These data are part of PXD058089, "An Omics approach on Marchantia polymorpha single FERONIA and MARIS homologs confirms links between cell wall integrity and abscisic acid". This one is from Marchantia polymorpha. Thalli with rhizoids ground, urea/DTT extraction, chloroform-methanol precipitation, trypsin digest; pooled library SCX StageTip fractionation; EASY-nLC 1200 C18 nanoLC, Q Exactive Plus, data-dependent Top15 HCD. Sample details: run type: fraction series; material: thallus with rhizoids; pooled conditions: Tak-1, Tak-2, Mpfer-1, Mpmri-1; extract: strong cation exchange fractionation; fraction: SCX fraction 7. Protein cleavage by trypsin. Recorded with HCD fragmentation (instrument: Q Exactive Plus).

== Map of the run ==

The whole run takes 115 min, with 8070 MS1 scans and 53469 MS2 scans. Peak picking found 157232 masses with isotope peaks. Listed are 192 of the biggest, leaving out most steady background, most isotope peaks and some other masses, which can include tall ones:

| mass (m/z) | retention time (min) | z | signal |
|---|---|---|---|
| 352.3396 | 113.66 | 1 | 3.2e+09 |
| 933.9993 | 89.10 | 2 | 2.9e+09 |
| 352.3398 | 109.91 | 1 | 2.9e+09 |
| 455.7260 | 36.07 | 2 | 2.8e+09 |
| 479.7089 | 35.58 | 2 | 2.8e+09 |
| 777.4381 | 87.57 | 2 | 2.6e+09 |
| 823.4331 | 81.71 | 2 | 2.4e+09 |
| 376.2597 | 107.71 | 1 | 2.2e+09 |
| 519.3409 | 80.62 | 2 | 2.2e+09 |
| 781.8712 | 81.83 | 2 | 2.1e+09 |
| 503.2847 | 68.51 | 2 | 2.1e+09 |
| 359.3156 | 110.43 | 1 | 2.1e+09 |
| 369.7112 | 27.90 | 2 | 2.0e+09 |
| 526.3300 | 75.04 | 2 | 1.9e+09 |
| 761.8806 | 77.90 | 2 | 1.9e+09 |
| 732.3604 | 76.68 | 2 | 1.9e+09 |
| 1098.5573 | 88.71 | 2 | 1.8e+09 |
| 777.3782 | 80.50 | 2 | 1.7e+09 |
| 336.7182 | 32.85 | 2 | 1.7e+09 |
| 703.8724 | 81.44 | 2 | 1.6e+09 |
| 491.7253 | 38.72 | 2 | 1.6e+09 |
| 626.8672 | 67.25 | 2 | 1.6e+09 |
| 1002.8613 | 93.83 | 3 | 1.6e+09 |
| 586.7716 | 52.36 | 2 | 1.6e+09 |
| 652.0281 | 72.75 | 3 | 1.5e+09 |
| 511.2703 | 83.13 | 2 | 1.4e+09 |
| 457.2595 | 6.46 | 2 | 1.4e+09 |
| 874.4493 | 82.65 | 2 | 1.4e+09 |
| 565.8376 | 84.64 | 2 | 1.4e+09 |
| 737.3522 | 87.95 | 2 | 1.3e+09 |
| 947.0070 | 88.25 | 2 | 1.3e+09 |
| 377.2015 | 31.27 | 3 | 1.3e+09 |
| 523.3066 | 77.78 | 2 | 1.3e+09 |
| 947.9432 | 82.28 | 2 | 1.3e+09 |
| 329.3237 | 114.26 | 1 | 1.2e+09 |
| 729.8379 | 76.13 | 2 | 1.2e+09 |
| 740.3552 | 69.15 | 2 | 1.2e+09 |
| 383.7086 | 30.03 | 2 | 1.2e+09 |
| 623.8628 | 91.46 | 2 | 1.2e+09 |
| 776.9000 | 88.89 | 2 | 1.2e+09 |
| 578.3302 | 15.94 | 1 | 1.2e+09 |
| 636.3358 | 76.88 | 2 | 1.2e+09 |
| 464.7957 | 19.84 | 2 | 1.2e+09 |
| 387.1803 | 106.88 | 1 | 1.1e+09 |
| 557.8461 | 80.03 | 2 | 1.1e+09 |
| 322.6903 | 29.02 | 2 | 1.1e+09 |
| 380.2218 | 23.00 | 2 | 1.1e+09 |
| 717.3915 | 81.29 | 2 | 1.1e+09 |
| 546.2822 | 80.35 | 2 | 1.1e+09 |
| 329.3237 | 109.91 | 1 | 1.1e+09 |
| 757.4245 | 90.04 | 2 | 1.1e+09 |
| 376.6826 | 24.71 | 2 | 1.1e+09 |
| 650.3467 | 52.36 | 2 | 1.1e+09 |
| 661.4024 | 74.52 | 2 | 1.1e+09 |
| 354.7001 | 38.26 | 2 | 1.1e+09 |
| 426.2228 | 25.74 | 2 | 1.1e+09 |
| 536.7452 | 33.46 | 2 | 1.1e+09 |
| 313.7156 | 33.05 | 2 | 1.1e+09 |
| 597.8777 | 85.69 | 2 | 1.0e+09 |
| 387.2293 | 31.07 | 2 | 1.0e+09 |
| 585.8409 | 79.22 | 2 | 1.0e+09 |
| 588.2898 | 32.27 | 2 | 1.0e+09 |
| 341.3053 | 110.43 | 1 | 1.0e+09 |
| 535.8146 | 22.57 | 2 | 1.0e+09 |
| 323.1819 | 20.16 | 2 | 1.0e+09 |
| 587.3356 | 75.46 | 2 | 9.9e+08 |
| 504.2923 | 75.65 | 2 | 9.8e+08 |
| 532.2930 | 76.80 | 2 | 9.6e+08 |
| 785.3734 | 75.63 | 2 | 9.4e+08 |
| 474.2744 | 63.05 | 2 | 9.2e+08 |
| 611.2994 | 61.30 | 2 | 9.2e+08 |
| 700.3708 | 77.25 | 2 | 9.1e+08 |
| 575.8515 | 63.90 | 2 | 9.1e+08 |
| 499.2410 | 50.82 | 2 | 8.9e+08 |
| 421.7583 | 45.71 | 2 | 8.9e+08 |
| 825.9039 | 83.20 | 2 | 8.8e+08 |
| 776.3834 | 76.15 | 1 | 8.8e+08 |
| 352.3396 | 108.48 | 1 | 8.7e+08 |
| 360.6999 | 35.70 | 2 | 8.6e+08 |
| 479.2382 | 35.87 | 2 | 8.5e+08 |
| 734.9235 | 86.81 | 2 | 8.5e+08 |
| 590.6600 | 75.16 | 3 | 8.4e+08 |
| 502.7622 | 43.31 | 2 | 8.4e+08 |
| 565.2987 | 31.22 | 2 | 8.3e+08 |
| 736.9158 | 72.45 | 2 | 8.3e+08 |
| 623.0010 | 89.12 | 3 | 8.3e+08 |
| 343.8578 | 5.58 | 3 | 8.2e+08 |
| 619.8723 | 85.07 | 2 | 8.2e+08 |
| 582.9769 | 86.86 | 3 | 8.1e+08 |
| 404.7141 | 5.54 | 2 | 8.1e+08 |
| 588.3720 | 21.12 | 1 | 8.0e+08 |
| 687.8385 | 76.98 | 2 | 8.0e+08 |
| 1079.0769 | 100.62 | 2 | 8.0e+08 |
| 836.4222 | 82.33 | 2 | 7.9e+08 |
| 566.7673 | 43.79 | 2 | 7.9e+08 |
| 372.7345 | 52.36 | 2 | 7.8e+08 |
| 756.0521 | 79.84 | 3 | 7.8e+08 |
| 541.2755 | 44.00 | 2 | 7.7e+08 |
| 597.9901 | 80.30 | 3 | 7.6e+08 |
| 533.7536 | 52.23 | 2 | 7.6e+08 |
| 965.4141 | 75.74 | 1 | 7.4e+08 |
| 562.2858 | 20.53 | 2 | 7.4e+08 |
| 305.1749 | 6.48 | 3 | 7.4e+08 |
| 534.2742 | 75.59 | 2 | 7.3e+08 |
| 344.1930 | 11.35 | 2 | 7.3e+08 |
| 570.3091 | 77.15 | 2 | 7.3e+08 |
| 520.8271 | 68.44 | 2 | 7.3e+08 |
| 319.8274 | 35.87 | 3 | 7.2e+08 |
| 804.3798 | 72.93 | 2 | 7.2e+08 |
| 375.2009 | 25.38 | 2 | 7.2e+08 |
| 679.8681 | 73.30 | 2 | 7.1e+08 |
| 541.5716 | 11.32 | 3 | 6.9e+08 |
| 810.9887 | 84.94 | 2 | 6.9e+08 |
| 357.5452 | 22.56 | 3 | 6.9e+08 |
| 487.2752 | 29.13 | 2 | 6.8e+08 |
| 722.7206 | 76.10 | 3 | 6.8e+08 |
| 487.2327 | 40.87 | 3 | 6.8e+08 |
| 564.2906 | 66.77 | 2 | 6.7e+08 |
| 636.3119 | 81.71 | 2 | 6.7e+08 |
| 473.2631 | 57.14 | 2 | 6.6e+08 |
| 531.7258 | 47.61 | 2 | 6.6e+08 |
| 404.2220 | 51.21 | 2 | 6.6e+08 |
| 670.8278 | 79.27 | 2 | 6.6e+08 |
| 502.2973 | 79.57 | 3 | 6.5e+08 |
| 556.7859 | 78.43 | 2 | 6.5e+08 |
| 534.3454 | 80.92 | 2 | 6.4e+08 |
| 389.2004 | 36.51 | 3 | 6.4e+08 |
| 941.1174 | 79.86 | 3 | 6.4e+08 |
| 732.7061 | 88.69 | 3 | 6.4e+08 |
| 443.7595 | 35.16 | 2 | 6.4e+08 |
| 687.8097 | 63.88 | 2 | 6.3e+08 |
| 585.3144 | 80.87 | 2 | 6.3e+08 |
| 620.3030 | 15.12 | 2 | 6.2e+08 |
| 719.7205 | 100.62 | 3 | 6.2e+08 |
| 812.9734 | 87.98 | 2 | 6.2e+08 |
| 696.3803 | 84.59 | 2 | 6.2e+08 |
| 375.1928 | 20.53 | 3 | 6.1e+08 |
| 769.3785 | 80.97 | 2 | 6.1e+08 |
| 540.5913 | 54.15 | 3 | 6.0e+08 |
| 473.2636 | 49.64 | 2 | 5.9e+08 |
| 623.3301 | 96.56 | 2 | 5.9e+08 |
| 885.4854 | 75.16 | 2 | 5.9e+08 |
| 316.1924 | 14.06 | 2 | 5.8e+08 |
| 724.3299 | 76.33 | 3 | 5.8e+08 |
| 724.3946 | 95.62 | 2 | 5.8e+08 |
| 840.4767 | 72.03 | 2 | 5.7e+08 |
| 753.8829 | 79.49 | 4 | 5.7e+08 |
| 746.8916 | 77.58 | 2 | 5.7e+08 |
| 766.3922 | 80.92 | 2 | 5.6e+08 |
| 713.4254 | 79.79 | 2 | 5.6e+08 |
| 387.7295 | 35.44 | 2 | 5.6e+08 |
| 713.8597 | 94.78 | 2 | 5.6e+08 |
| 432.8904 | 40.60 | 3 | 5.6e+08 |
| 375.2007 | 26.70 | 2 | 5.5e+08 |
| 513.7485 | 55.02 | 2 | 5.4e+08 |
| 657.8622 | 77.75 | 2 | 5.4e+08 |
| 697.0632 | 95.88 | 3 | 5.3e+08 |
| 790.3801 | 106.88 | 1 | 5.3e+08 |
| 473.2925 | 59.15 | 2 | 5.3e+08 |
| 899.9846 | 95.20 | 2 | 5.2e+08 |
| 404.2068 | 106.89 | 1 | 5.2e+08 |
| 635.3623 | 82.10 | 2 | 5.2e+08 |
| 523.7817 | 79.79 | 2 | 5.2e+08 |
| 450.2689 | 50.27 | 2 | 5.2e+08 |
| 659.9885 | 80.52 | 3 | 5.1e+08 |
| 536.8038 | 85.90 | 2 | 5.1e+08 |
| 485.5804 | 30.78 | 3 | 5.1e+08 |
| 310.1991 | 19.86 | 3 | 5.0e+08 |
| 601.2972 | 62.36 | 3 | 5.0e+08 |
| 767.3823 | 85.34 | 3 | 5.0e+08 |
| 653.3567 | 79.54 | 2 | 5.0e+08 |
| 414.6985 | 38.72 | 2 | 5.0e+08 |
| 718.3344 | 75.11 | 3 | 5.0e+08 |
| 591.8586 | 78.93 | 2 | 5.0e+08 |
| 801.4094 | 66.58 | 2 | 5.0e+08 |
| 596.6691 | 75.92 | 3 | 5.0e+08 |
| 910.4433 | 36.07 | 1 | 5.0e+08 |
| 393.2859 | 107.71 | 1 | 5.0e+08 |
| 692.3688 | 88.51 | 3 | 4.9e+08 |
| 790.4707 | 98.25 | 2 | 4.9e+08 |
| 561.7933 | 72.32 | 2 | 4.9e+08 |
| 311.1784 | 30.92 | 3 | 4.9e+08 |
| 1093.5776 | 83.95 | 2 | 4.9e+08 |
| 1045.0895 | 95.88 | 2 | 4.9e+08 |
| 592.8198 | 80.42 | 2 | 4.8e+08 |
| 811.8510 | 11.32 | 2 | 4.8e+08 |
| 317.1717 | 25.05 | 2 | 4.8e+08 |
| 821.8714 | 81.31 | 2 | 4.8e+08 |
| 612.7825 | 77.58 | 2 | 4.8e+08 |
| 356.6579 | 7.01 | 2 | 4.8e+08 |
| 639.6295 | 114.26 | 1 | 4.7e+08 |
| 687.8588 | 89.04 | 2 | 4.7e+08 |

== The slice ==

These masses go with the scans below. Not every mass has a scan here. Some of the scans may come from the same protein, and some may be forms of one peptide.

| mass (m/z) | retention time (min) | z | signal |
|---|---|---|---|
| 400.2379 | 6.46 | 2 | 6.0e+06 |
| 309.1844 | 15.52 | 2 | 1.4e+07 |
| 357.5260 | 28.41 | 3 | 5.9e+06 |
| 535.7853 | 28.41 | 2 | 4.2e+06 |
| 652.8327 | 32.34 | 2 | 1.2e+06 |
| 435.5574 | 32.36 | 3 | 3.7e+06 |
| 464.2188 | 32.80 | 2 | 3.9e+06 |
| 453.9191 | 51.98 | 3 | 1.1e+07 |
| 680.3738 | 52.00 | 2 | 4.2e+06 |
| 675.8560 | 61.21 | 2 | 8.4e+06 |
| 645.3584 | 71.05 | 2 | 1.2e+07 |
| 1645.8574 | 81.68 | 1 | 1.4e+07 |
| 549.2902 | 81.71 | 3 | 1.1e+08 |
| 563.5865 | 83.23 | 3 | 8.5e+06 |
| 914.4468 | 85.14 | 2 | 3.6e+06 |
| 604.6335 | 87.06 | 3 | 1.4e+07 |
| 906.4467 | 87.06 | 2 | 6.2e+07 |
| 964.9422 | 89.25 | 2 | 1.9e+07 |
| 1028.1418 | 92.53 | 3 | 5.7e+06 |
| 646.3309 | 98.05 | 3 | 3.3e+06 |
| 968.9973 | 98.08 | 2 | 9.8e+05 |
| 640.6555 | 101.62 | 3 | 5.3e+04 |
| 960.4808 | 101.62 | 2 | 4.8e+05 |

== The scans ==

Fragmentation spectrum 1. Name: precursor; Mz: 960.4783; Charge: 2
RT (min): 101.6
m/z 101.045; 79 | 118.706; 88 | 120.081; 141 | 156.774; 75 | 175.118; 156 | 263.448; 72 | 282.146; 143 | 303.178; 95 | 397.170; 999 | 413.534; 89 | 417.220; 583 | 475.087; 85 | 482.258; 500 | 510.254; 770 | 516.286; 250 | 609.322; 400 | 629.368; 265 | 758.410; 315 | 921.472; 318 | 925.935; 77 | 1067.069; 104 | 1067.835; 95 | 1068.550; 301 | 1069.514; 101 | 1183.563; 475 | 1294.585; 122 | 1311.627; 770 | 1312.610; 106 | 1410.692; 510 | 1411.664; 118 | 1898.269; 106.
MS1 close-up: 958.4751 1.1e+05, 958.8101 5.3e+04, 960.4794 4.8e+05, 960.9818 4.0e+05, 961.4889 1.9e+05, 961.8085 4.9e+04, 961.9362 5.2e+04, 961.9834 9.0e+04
Match: [-17.0265]-QAVDIVQDFYELVNQR [very strong]
From: SnoaL-like domain-containing protein (Mp_4g06800, A0AAF6B758)
Marked peaks: 397.17 b4, 510.25 b5, 1311.63 y10, 417.22 y3, 1410.69 y11, 482.26 a5, 1183.56 y9, 609.32 b6, 921.47 y7, 758.41 y6, 1068.55 y8, 629.37 y5, 516.29 y4, 175.12 y1, 282.15 b3, 120.08 imm(F), 1294.59 y10-17, 303.18 y2

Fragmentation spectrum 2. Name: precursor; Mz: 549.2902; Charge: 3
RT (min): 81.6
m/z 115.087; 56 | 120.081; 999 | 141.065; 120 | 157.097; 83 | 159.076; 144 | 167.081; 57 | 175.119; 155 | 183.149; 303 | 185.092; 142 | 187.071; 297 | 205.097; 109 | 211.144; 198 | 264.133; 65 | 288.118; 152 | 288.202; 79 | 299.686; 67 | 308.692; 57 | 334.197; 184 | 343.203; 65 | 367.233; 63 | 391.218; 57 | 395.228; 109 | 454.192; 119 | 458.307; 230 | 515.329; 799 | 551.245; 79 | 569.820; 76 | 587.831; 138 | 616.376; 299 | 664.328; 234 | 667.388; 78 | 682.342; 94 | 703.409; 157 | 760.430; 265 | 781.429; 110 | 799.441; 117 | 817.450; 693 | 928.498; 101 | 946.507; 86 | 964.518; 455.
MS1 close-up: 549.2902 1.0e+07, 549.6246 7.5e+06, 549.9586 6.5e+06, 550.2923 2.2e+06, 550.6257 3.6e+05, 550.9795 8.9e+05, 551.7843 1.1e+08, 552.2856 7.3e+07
Match: ADTPSPIFGGSTGGLLR [very strong]
From: Photosystem I reaction center subunit II, chloroplastic (AXG93_3017s1420, A0A176WIF1)
Marked peaks: 120.08 imm(F), 515.33 y5, 817.45 y9, 964.52 y10, 183.15 PI-28 internal, 616.38 y6, 187.07 b2, 760.43 y8, 664.33 b7-18, 458.31 y4, 211.14 PI internal, 703.41 y7, 175.12 y1, 288.12 b3, 159.08 a2, 185.09 PS internal, 587.83 y12^2, 454.19 b5-18, 799.44 y9-18, 395.23 PSPI internal, 205.10 FG internal, 682.34 b7, 946.51 y10-18, 157.10 PS-28 internal, 551.25 b6-18, 288.20 y2, 299.69 y6-18^2, 343.20 y7-18^2, 167.08 PS-18 internal, 308.69 y6^2

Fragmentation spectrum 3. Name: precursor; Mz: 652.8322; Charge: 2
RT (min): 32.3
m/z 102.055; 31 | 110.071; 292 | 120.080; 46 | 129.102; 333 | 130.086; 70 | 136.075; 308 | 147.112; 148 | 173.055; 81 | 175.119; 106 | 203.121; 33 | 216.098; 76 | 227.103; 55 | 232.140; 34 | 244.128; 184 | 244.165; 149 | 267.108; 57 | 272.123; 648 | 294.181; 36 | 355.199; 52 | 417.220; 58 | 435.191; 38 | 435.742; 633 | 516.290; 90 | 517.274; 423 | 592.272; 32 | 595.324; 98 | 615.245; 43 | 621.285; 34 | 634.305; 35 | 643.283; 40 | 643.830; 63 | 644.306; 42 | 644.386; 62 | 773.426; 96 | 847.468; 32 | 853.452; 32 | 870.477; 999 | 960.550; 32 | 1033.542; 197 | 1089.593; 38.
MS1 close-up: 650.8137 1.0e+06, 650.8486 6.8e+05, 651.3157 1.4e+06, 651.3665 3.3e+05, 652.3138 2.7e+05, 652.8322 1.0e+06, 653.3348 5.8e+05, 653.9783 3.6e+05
Match: DGVYPEKVNAGR [very strong]
From: Photosystem I reaction center subunit II, chloroplastic (AXG93_3017s1420, A0A176WIF1)
Marked peaks: 870.48 y8, 272.12 b3, 435.74 y8^2, 517.27 y9^2, 136.08 imm(Y), 1033.54 y9, 244.13 a3, 175.12 y1, 595.32 y11^2, 773.43 y7, 516.29 y5, 173.06 b2, 643.83 precursor-18^2, 644.39 y6, 417.22 y4, 227.10 PE internal, 355.20 PEK internal, 435.19 b4, 232.14 y2, 853.45 y8-17, 102.06 imm(E)

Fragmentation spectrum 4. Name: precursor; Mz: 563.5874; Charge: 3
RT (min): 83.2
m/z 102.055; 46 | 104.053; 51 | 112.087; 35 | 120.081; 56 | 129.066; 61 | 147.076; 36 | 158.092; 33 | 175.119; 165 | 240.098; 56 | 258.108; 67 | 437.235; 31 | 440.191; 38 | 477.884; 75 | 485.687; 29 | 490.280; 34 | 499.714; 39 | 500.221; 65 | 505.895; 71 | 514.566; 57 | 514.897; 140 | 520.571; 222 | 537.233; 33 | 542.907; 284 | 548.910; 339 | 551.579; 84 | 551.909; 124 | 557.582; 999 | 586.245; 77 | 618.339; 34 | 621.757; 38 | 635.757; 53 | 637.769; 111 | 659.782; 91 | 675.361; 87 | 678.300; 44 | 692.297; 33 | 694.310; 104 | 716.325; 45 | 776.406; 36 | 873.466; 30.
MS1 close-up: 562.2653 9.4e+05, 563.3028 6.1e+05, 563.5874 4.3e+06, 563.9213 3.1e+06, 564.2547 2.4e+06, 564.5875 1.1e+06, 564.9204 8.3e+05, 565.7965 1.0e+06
Match: EQIFEMPTGGAAIMR + a calcium ion in place of two protons (+37.947 Da) (site open) [strong]
From: Photosystem I reaction center subunit II, chloroplastic (AXG93_3017s1420, A0A176WIF1)
Marked peaks: 557.58 precursor-18^3, 520.57 y14^3, 175.12 y1, 659.78 y12^2, 675.36 y7, 586.25 y11^2, 477.88 y13^3, 258.11 b2, 129.07 GA internal, 240.10 b2-18, 120.08 imm(F), 104.05 imm(M), 102.06 a1, 716.33 y13^2, 440.19 y12^3, 776.41 y8, 112.09 imm(R-17), 490.28 y4, 618.34 y6, 158.09 y1-17, 437.24 y9^2, 873.47 y9

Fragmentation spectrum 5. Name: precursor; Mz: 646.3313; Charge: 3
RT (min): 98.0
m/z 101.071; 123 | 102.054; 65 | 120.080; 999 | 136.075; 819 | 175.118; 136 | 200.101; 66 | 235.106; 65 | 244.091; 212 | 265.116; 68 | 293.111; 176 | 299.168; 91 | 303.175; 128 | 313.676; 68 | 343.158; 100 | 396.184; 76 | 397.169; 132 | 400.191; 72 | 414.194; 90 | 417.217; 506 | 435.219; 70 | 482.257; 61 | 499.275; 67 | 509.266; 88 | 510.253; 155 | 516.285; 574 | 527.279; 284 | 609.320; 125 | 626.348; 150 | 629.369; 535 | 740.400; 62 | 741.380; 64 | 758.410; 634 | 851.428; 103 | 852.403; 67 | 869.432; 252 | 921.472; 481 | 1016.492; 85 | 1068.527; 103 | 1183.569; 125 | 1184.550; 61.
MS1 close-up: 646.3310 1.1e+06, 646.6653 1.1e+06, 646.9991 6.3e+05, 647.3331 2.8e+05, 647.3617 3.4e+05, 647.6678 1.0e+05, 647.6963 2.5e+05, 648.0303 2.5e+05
Against scan 1, the neutral mass is about 17.03 Da heavier. The peaks in common include that scan's y2, y3, y4, y5, y6, y7, y8 and y9. Shifted by that mass: scan 1's b3 to 299.17, b4 to 414.19, b5 to 527.28, b6 to 626.35.
Match: QAVDIVQDFYELVNQR [very strong]
From: SnoaL-like domain-containing protein (Mp_4g06800, A0AAF6B758)
Marked peaks: 120.08 imm(F), 136.08 imm(Y), 758.41 y6, 516.29 y4, 629.37 y5, 417.22 y3, 921.47 y7, 527.28 b5, 869.43 b8, 244.09 QD internal, 293.11 YE internal, 510.25 b5-17, 626.35 b6, 175.12 y1, 397.17 b4-17, 303.18 y2, 1183.57 y9, 609.32 b6-17, 101.07 a1, 851.43 b8-18, 1068.53 y8, 343.16 VQD internal, 299.17 b3, 414.19 b4, 509.27 b5-18, 1016.49 b9, 396.18 b4-18, 400.19 y3-17, 265.12 YE-28 internal, 852.40 b8-17, 200.10 b2, 102.05 imm(E), 741.38 y6-17, 740.40 y6-18

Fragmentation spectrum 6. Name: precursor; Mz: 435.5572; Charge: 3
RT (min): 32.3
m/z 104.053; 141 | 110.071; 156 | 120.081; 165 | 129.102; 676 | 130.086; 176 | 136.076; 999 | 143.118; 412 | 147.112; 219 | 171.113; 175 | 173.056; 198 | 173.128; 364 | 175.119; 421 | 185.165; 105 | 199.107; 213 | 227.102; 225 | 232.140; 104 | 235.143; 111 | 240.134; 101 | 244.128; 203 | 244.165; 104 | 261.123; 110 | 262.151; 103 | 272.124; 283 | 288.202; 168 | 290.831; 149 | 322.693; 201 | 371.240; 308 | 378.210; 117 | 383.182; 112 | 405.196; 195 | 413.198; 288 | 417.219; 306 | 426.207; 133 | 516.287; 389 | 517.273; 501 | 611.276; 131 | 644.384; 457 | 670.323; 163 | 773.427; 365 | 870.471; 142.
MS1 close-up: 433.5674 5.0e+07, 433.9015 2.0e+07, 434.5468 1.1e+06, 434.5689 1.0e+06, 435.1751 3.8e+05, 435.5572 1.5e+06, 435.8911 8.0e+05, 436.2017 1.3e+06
Same neutral mass as scan 3, at another charge and at about the same time. Shared peaks include scan 3's y1, y2, y4, y5, y6, y7, y8 and y9^2.
Match: DGVYPEKVNAGR [very strong]
From: Photosystem I reaction center subunit II, chloroplastic (AXG93_3017s1420, A0A176WIF1)
Marked peaks: 136.08 imm(Y), 517.27 y9^2, 644.38 y6, 175.12 y1, 516.29 y5, 773.43 y7, 417.22 y4, 272.12 b3, 227.10 PE internal, 199.11 PE-28 internal, 244.13 a3, 322.69 y6^2, 173.06 b2, 870.47 y8, 378.21 y7-18^2, 261.12 YP internal, 232.14 y2

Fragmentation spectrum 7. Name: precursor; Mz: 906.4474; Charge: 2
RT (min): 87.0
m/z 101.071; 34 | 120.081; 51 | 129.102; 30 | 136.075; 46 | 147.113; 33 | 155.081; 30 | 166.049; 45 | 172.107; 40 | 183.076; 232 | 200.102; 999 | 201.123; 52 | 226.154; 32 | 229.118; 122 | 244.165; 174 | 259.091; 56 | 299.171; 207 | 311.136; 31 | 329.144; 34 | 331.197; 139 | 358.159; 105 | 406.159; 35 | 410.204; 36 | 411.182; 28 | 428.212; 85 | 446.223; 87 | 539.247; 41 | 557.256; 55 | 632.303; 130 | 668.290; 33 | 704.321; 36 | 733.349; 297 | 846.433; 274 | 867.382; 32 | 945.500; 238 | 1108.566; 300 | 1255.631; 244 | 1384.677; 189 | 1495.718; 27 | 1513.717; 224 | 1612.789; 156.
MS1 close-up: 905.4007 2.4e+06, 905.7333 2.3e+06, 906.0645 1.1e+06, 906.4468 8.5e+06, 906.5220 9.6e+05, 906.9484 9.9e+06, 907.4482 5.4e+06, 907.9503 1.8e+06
Match: AQVEEFYVITWDSPK [very strong]
From: Photosystem I reaction center subunit II, chloroplastic (AXG93_3017s1420, A0A176WIF1)
Marked peaks: 200.10 b2, 1108.57 y9, 733.35 y6, 846.43 y7, 1255.63 y10, 945.50 y8, 183.08 b2-17, 1513.72 y12, 299.17 b3, 1384.68 y11, 244.17 y2, 1612.79 y13, 331.20 y3, 632.30 y5, 229.12 VE internal, 358.16 VEE internal, 446.22 y4, 428.21 b4, 259.09 EE internal, 557.26 b5, 201.12 VE-28 internal, 120.08 imm(F), 136.08 imm(Y), 539.25 b5-18, 172.11 a2, 704.32 b6, 410.20 b4-18, 406.16 EEF internal, 101.07 imm(Q), 147.11 y1, 867.38 b7, 226.15 y2-18, 311.14 FY internal, 129.10 y1-18, 411.18 b4-17, 1495.72 y12-18

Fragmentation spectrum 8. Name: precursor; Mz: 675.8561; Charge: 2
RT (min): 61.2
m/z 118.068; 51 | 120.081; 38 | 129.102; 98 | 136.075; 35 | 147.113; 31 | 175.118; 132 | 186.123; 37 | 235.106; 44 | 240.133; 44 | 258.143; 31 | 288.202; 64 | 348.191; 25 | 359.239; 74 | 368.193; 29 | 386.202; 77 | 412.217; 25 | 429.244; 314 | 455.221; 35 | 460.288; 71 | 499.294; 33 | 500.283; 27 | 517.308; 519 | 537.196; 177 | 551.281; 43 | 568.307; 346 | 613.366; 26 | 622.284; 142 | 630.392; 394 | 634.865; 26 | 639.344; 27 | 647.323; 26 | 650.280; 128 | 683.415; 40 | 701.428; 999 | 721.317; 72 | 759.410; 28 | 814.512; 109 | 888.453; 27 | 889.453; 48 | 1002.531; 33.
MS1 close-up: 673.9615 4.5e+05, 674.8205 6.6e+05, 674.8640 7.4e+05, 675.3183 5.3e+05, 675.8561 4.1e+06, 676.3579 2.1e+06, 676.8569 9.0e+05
Match: KEQC[+47.9847]LALGTALR [strong]
From: Photosystem I reaction center subunit II, chloroplastic (AXG93_3017s1420, A0A176WIF1)
Marked peaks: 701.43 y7, 517.31 y5, 630.39 y6, 537.20 b4, 622.28 a5, 175.12 y1, 650.28 b5, 814.51 y8, 386.20 b3, 359.24 y3, 721.32 b6, 460.29 y4, 288.20 y2, 240.13 b2-18, 683.42 y7-18, 499.29 y5-18, 258.14 b2, 368.19 b3-18, 500.28 y5-17, 613.37 y6-17

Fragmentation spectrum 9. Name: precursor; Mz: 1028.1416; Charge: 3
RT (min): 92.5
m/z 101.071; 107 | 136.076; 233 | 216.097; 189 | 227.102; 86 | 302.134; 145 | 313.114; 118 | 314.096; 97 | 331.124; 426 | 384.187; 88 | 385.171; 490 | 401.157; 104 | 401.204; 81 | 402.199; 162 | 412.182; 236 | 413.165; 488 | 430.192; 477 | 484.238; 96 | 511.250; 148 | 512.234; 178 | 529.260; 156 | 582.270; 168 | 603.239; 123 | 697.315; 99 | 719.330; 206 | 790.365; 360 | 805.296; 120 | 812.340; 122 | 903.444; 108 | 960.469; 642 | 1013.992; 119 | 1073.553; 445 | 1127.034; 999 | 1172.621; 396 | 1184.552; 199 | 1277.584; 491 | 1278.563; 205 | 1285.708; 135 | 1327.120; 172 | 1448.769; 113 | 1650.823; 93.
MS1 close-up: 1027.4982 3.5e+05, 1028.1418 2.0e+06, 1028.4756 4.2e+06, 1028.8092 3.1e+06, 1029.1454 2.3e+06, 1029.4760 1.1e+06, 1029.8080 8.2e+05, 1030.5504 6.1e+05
Match: QSDVVGEDPEFNDSDYIVLGIAHC[+57.0215]FQK [very strong]
From: Uncharacterized protein (Mp_6g12270, A0AAF6BR66)
Marked peaks: 1127.03 y19^2, 960.47 y8, 1277.58 y22^2, 413.17 b4-17, 430.19 b4, 1073.55 y9, 331.12 b3, 1172.62 y10, 790.37 y6, 412.18 b4-18, 136.08 imm(Y), 719.33 y5, 1184.55 y20^2, 216.10 b2, 512.23 b5-17, 1327.12 y23^2, 582.27 y4, 402.20 a4, 529.26 b5, 511.25 b5-18, 302.13 SDV internal, 1285.71 y11, 603.24 PEFND internal, 812.34 b8-18, 1013.99 y17^2, 313.11 b3-18, 1448.77 y12, 903.44 y7, 101.07 a1, 697.32 b7-18, 314.10 b3-17, 1650.82 y14, 227.10 PE internal, 401.20 SDVV internal

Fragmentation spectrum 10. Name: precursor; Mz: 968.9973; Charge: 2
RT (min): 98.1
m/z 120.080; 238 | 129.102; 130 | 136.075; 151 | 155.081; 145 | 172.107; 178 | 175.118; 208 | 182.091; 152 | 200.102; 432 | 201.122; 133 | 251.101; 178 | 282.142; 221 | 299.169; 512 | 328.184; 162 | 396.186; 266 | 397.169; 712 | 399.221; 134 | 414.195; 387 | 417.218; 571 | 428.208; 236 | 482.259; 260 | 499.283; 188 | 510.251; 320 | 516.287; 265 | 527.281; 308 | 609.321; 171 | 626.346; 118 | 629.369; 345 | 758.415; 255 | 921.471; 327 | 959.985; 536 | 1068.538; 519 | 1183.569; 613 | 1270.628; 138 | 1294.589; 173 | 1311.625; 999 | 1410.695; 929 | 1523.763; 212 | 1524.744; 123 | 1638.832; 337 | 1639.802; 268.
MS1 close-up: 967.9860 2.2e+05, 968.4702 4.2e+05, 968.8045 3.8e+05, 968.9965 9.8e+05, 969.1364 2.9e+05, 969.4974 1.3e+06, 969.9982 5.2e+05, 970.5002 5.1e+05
The same neutral mass as scan 5, at another charge and at about the same time. Recurring here: scan 5's y1, y3, y4, y5, y6, y7, y8 and y9.
Match: QAVDIVQDFYELVNQR [strong]
From: SnoaL-like domain-containing protein (Mp_4g06800, A0AAF6B758)
Marked peaks: 1311.63 y10, 1410.70 y11, 397.17 b4-17, 1183.57 y9, 417.22 y3, 959.99 precursor-18^2, 1068.54 y8, 299.17 b3, 200.10 b2, 414.20 b4, 629.37 y5, 921.47 y7, 510.25 b5-17, 527.28 b5, 396.19 b4-18, 516.29 y4, 758.42 y6, 120.08 imm(F), 282.14 b3-17, 1523.76 y12, 175.12 y1, 499.28 a5, 172.11 a2, 1294.59 y10-17, 609.32 b6-17, 328.18 VDI internal, 182.09 b2-18, 136.08 imm(Y), 399.22 AVDI internal, 626.35 b6

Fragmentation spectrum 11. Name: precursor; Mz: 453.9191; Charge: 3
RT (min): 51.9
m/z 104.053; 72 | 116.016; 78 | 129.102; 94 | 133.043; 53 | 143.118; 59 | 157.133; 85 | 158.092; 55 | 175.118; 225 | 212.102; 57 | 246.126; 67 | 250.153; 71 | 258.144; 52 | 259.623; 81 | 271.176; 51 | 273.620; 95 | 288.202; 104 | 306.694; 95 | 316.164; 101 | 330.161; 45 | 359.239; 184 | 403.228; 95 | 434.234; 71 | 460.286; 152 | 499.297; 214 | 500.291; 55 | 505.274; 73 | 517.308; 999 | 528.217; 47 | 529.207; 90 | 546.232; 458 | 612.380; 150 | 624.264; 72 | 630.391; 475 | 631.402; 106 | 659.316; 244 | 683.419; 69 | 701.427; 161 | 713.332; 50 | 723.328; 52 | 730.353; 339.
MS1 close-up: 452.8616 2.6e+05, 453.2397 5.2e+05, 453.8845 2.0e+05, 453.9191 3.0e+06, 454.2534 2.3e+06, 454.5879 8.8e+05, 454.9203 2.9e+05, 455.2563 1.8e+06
Against scan 8, this peptide measures about 9.04 Da heavier. Shared peaks include that scan's b2, y1, y2, y3, y4, y5, y6 and y7. Shifted by that mass: that scan's b4 to 546.23, b5 to 659.32, b6 to 730.35.
Match: KEQC[+57.0215]LALGTALR [very strong]
From: Photosystem I reaction center subunit II, chloroplastic (AXG93_3017s1420, A0A176WIF1)
Marked peaks: 517.31 y5, 630.39 y6, 546.23 b4, 730.35 b6, 659.32 b5, 175.12 y1, 499.30 y5-18, 359.24 y3, 701.43 y7, 460.29 y4, 612.38 y6-18, 288.20 y2, 306.69 y6-18^2, 273.62 b4^2, 529.21 b4-17, 250.15 y5-18^2, 683.42 y7-18, 158.09 y1-17, 133.04 imm(C(cam)), 258.14 b2, 271.18 y2-17, 713.33 b6-17, 528.22 b4-18, 330.16 b5^2

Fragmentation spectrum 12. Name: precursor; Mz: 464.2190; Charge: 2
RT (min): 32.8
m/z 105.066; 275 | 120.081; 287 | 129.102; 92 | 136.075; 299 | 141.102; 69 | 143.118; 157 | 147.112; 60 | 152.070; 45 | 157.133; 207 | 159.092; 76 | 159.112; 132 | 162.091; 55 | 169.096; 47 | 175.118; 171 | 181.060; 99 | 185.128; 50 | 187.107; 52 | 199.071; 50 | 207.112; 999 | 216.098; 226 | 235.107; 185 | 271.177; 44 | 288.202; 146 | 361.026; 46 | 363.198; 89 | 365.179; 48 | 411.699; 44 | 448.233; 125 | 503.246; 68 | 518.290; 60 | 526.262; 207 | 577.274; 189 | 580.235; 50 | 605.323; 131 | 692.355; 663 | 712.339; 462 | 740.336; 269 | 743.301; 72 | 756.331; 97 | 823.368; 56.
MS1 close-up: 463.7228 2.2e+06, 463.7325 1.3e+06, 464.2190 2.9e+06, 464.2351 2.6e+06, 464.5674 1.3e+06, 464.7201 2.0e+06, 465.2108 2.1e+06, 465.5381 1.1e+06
Match: SQWYTSR [strong]
From: Dirigent protein (Mp_3g24140, A0AAF6B485)
Marked peaks: 712.34 y5, 136.08 imm(Y), 216.10 b2, 526.26 y4, 175.12 y1, 363.20 y3, 159.09 imm(W), 823.37 y6-17, 199.07 b2-17, 411.70 y6-18^2

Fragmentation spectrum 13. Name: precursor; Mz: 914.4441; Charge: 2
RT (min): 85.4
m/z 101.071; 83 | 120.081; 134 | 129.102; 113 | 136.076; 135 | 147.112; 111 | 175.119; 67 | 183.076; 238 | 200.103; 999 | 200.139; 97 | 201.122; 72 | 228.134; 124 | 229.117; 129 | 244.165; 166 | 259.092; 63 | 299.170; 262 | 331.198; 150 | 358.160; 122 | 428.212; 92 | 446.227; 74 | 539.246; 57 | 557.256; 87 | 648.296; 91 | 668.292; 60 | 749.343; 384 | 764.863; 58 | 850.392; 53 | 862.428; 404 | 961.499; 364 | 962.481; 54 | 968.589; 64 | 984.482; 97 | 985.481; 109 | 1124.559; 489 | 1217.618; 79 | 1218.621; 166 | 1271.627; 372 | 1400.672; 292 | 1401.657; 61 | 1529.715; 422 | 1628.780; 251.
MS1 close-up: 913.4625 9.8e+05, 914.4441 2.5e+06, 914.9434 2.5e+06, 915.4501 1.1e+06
Relative to scan 7, this peptide measures about 15.99 Da heavier. The peaks in common include that scan's b2, b3, b4, b5, y1, y2, y3 and y4. Shifted by that mass: scan 7's y5 to 648.30, y6 to 749.34, y7 to 862.43, y8 to 961.50, y9 to 1124.56.
Match: AQVEEFYVITW[+15.9949]DSPK [strong]
From: Photosystem I reaction center subunit II, chloroplastic (AXG93_3017s1420, A0A176WIF1)
Marked peaks: 200.10 b2, 1124.56 y9, 1529.72 y12, 862.43 y7, 749.34 y6, 1271.63 y10, 961.50 y8, 1400.67 y11, 299.17 b3, 1628.78 y13, 183.08 b2-17, 244.17 y2, 331.20 y3, 136.08 imm(Y), 120.08 imm(F), 229.12 VE internal, 228.13 QV internal, 358.16 VEE internal, 129.10 y1-18, 147.11 y1, 200.14 QV-28 internal, 428.21 b4, 648.30 y5, 557.26 b5, 101.07 imm(Q), 446.23 y4, 201.12 VE-28 internal, 259.09 EE internal, 539.25 b5-18

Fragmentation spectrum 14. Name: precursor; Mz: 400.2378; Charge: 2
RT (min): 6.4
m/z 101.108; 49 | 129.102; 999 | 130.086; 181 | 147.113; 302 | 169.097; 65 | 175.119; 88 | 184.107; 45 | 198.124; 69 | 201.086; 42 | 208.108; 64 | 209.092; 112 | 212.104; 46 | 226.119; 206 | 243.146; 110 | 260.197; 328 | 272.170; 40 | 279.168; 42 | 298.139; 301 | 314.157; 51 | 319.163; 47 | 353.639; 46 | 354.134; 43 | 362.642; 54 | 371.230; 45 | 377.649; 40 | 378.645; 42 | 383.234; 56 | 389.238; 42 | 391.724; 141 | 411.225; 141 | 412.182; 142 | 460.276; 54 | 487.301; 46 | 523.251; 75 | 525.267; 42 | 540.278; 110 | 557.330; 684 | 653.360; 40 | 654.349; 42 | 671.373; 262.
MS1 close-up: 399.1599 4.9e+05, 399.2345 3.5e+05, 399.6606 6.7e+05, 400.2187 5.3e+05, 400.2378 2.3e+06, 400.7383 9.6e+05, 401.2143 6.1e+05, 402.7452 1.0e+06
Match: KNPAEIK [very strong]
From: Photosystem I reaction center subunit II, chloroplastic (AXG93_3017s1420, A0A176WIF1)
Marked peaks: 129.10 y1-18, 557.33 y5, 260.20 y2, 147.11 y1, 298.14 PAE internal, 671.37 y6, 226.12 b2-17, 130.09 y1-17, 412.18 NPAE internal, 411.23 PAEI internal, 391.72 precursor-17^2, 540.28 b5, 243.15 b2, 523.25 b5-17, 169.10 PA internal, 460.28 y4, 101.11 a1, 212.10 NP internal, 371.23 y3-18, 184.11 NP-28 internal, 389.24 y3, 654.35 y6-17, 201.09 AE internal, 279.17 y5^2, 653.36 b6

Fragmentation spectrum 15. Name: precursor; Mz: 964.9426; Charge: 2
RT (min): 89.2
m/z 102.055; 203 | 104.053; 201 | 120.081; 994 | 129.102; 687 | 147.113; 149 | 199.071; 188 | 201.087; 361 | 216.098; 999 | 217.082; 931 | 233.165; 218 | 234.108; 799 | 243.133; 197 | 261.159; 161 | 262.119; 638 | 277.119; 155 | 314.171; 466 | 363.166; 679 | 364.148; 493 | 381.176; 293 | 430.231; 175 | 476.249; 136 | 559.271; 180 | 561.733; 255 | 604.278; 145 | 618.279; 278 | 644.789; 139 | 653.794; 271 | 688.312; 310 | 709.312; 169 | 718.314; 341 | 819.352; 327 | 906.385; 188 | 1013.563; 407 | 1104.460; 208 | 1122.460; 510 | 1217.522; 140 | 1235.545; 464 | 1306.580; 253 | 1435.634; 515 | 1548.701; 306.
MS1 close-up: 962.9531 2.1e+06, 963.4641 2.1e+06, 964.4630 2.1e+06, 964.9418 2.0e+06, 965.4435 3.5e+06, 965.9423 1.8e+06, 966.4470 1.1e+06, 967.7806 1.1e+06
Match: TAKEEEMSSEIAELFNT [very strong]
From: Uncharacterized protein (Mp_6g12270, A0AAF6BR66)
Marked peaks: 216.10 y2-18, 120.08 imm(F), 217.08 y2-17, 234.11 y2, 363.17 y3-18, 262.12 FN internal, 1435.63 b13, 1122.46 b10, 364.15 y3-17, 314.17 EIA internal, 1235.55 b11, 201.09 AE internal, 718.31 b13^2, 819.35 b7, 688.31 b6, 1548.70 b14, 381.18 y3, 618.28 b11^2, 653.79 b12^2, 561.73 b10^2, 1306.58 b12, 233.17 LF-28 internal, 102.06 y1-18, 104.05 imm(M), 243.13 EI internal, 906.39 b8, 559.27 b5, 430.23 b4, 709.31 b13-18^2, 261.16 LF internal, 1217.52 b11-18, 644.79 b12-18^2, 476.25 y4-18

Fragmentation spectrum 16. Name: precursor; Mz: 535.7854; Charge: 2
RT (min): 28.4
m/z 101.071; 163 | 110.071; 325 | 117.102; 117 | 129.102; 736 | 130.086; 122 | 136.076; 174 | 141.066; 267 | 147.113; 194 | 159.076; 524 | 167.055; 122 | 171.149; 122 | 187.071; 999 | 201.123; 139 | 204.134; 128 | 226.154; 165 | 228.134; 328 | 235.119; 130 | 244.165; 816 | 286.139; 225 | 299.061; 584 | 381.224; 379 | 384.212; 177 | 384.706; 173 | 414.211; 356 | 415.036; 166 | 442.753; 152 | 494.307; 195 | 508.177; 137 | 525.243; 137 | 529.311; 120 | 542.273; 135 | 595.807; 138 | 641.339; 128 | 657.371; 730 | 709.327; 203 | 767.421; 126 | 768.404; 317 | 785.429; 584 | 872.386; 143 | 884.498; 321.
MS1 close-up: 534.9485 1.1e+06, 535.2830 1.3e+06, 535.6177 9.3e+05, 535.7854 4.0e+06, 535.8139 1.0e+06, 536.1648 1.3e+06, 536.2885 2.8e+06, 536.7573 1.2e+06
Match: GEVQYLHPK [very strong]
From: Photosystem I reaction center subunit II, chloroplastic (AXG93_3017s1420, A0A176WIF1)
Marked peaks: 187.07 b2, 244.17 y2, 129.10 y1-18, 657.37 y5, 785.43 y6, 159.08 a2, 381.22 y3, 414.21 YLH internal, 228.13 VQ internal, 110.07 imm(H), 884.50 y7, 768.40 y6-17, 286.14 b3, 494.31 y4, 147.11 y1, 136.08 imm(Y), 384.71 y6-17^2, 226.15 y2-18, 101.07 imm(Q), 442.75 y7^2, 542.27 QYLH internal, 235.12 HP internal, 130.09 y1-17

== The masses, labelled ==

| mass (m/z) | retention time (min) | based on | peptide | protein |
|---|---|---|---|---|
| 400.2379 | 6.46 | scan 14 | KNPAEIK | Photosystem I reaction center subunit II, chloroplastic (A0A176WIF1) |
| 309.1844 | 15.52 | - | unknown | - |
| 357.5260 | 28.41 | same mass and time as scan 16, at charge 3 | GEVQYLHPK | Photosystem I reaction center subunit II, chloroplastic (A0A176WIF1) |
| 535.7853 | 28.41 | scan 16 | GEVQYLHPK | Photosystem I reaction center subunit II, chloroplastic (A0A176WIF1) |
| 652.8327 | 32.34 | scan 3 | DGVYPEKVNAGR | Photosystem I reaction center subunit II, chloroplastic (A0A176WIF1) |
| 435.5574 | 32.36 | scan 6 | DGVYPEKVNAGR | Photosystem I reaction center subunit II, chloroplastic (A0A176WIF1) |
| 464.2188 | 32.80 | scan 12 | SQWYTSR | Dirigent protein (A0AAF6B485) |
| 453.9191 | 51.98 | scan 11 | KEQC[+57.0215]LALGTALR | Photosystem I reaction center subunit II, chloroplastic (A0A176WIF1) |
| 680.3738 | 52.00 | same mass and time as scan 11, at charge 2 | KEQC[+57.0215]LALGTALR | Photosystem I reaction center subunit II, chloroplastic (A0A176WIF1) |
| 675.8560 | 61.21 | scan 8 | KEQC[+47.9847]LALGTALR | Photosystem I reaction center subunit II, chloroplastic (A0A176WIF1) |
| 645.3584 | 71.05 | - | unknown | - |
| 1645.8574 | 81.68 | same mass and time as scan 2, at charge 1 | ADTPSPIFGGSTGGLLR | Photosystem I reaction center subunit II, chloroplastic (A0A176WIF1) |
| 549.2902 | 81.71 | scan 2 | ADTPSPIFGGSTGGLLR | Photosystem I reaction center subunit II, chloroplastic (A0A176WIF1) |
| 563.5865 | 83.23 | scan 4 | EQIFEMPTGGAAIMR + a calcium ion in place of two protons (+37.947 Da) (site open) | Photosystem I reaction center subunit II, chloroplastic (A0A176WIF1) |
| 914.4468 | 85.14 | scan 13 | AQVEEFYVITW[+15.9949]DSPK | Photosystem I reaction center subunit II, chloroplastic (A0A176WIF1) |
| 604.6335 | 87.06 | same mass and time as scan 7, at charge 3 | AQVEEFYVITWDSPK | Photosystem I reaction center subunit II, chloroplastic (A0A176WIF1) |
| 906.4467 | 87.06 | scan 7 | AQVEEFYVITWDSPK | Photosystem I reaction center subunit II, chloroplastic (A0A176WIF1) |
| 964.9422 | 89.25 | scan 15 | TAKEEEMSSEIAELFNT | Uncharacterized protein (A0AAF6BR66) |
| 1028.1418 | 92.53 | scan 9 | QSDVVGEDPEFNDSDYIVLGIAHC[+57.0215]FQK | Uncharacterized protein (A0AAF6BR66) |
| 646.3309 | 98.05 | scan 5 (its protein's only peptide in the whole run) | QAVDIVQDFYELVNQR | SnoaL-like domain-containing protein (A0AAF6B758) (rests on one peptide) |
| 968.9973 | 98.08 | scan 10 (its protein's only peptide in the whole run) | QAVDIVQDFYELVNQR | SnoaL-like domain-containing protein (A0AAF6B758) (rests on one peptide) |
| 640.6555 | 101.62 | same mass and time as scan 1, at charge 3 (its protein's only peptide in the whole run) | [-17.0265]-QAVDIVQDFYELVNQR | SnoaL-like domain-containing protein (A0AAF6B758) (rests on one peptide) |
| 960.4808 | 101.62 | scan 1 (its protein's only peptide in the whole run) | [-17.0265]-QAVDIVQDFYELVNQR | SnoaL-like domain-containing protein (A0AAF6B758) (rests on one peptide) |

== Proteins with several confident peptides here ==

- Scans 2, 3, 4, 6, 7, 8, 11, 13, 14 and 16: 7 peptides of Photosystem I reaction center subunit II, chloroplastic (AXG93_3017s1420, A0A176WIF1). These scans cover residues 81-97, 99-128, 139-150, 166-186 and 200-206 of its 226 residues.
- Scans 9 and 15: 2 peptides of Uncharacterized protein (Mp_6g12270, A0AAF6BR66). These scans cover residues 84-110 and 240-256 of its 256 residues.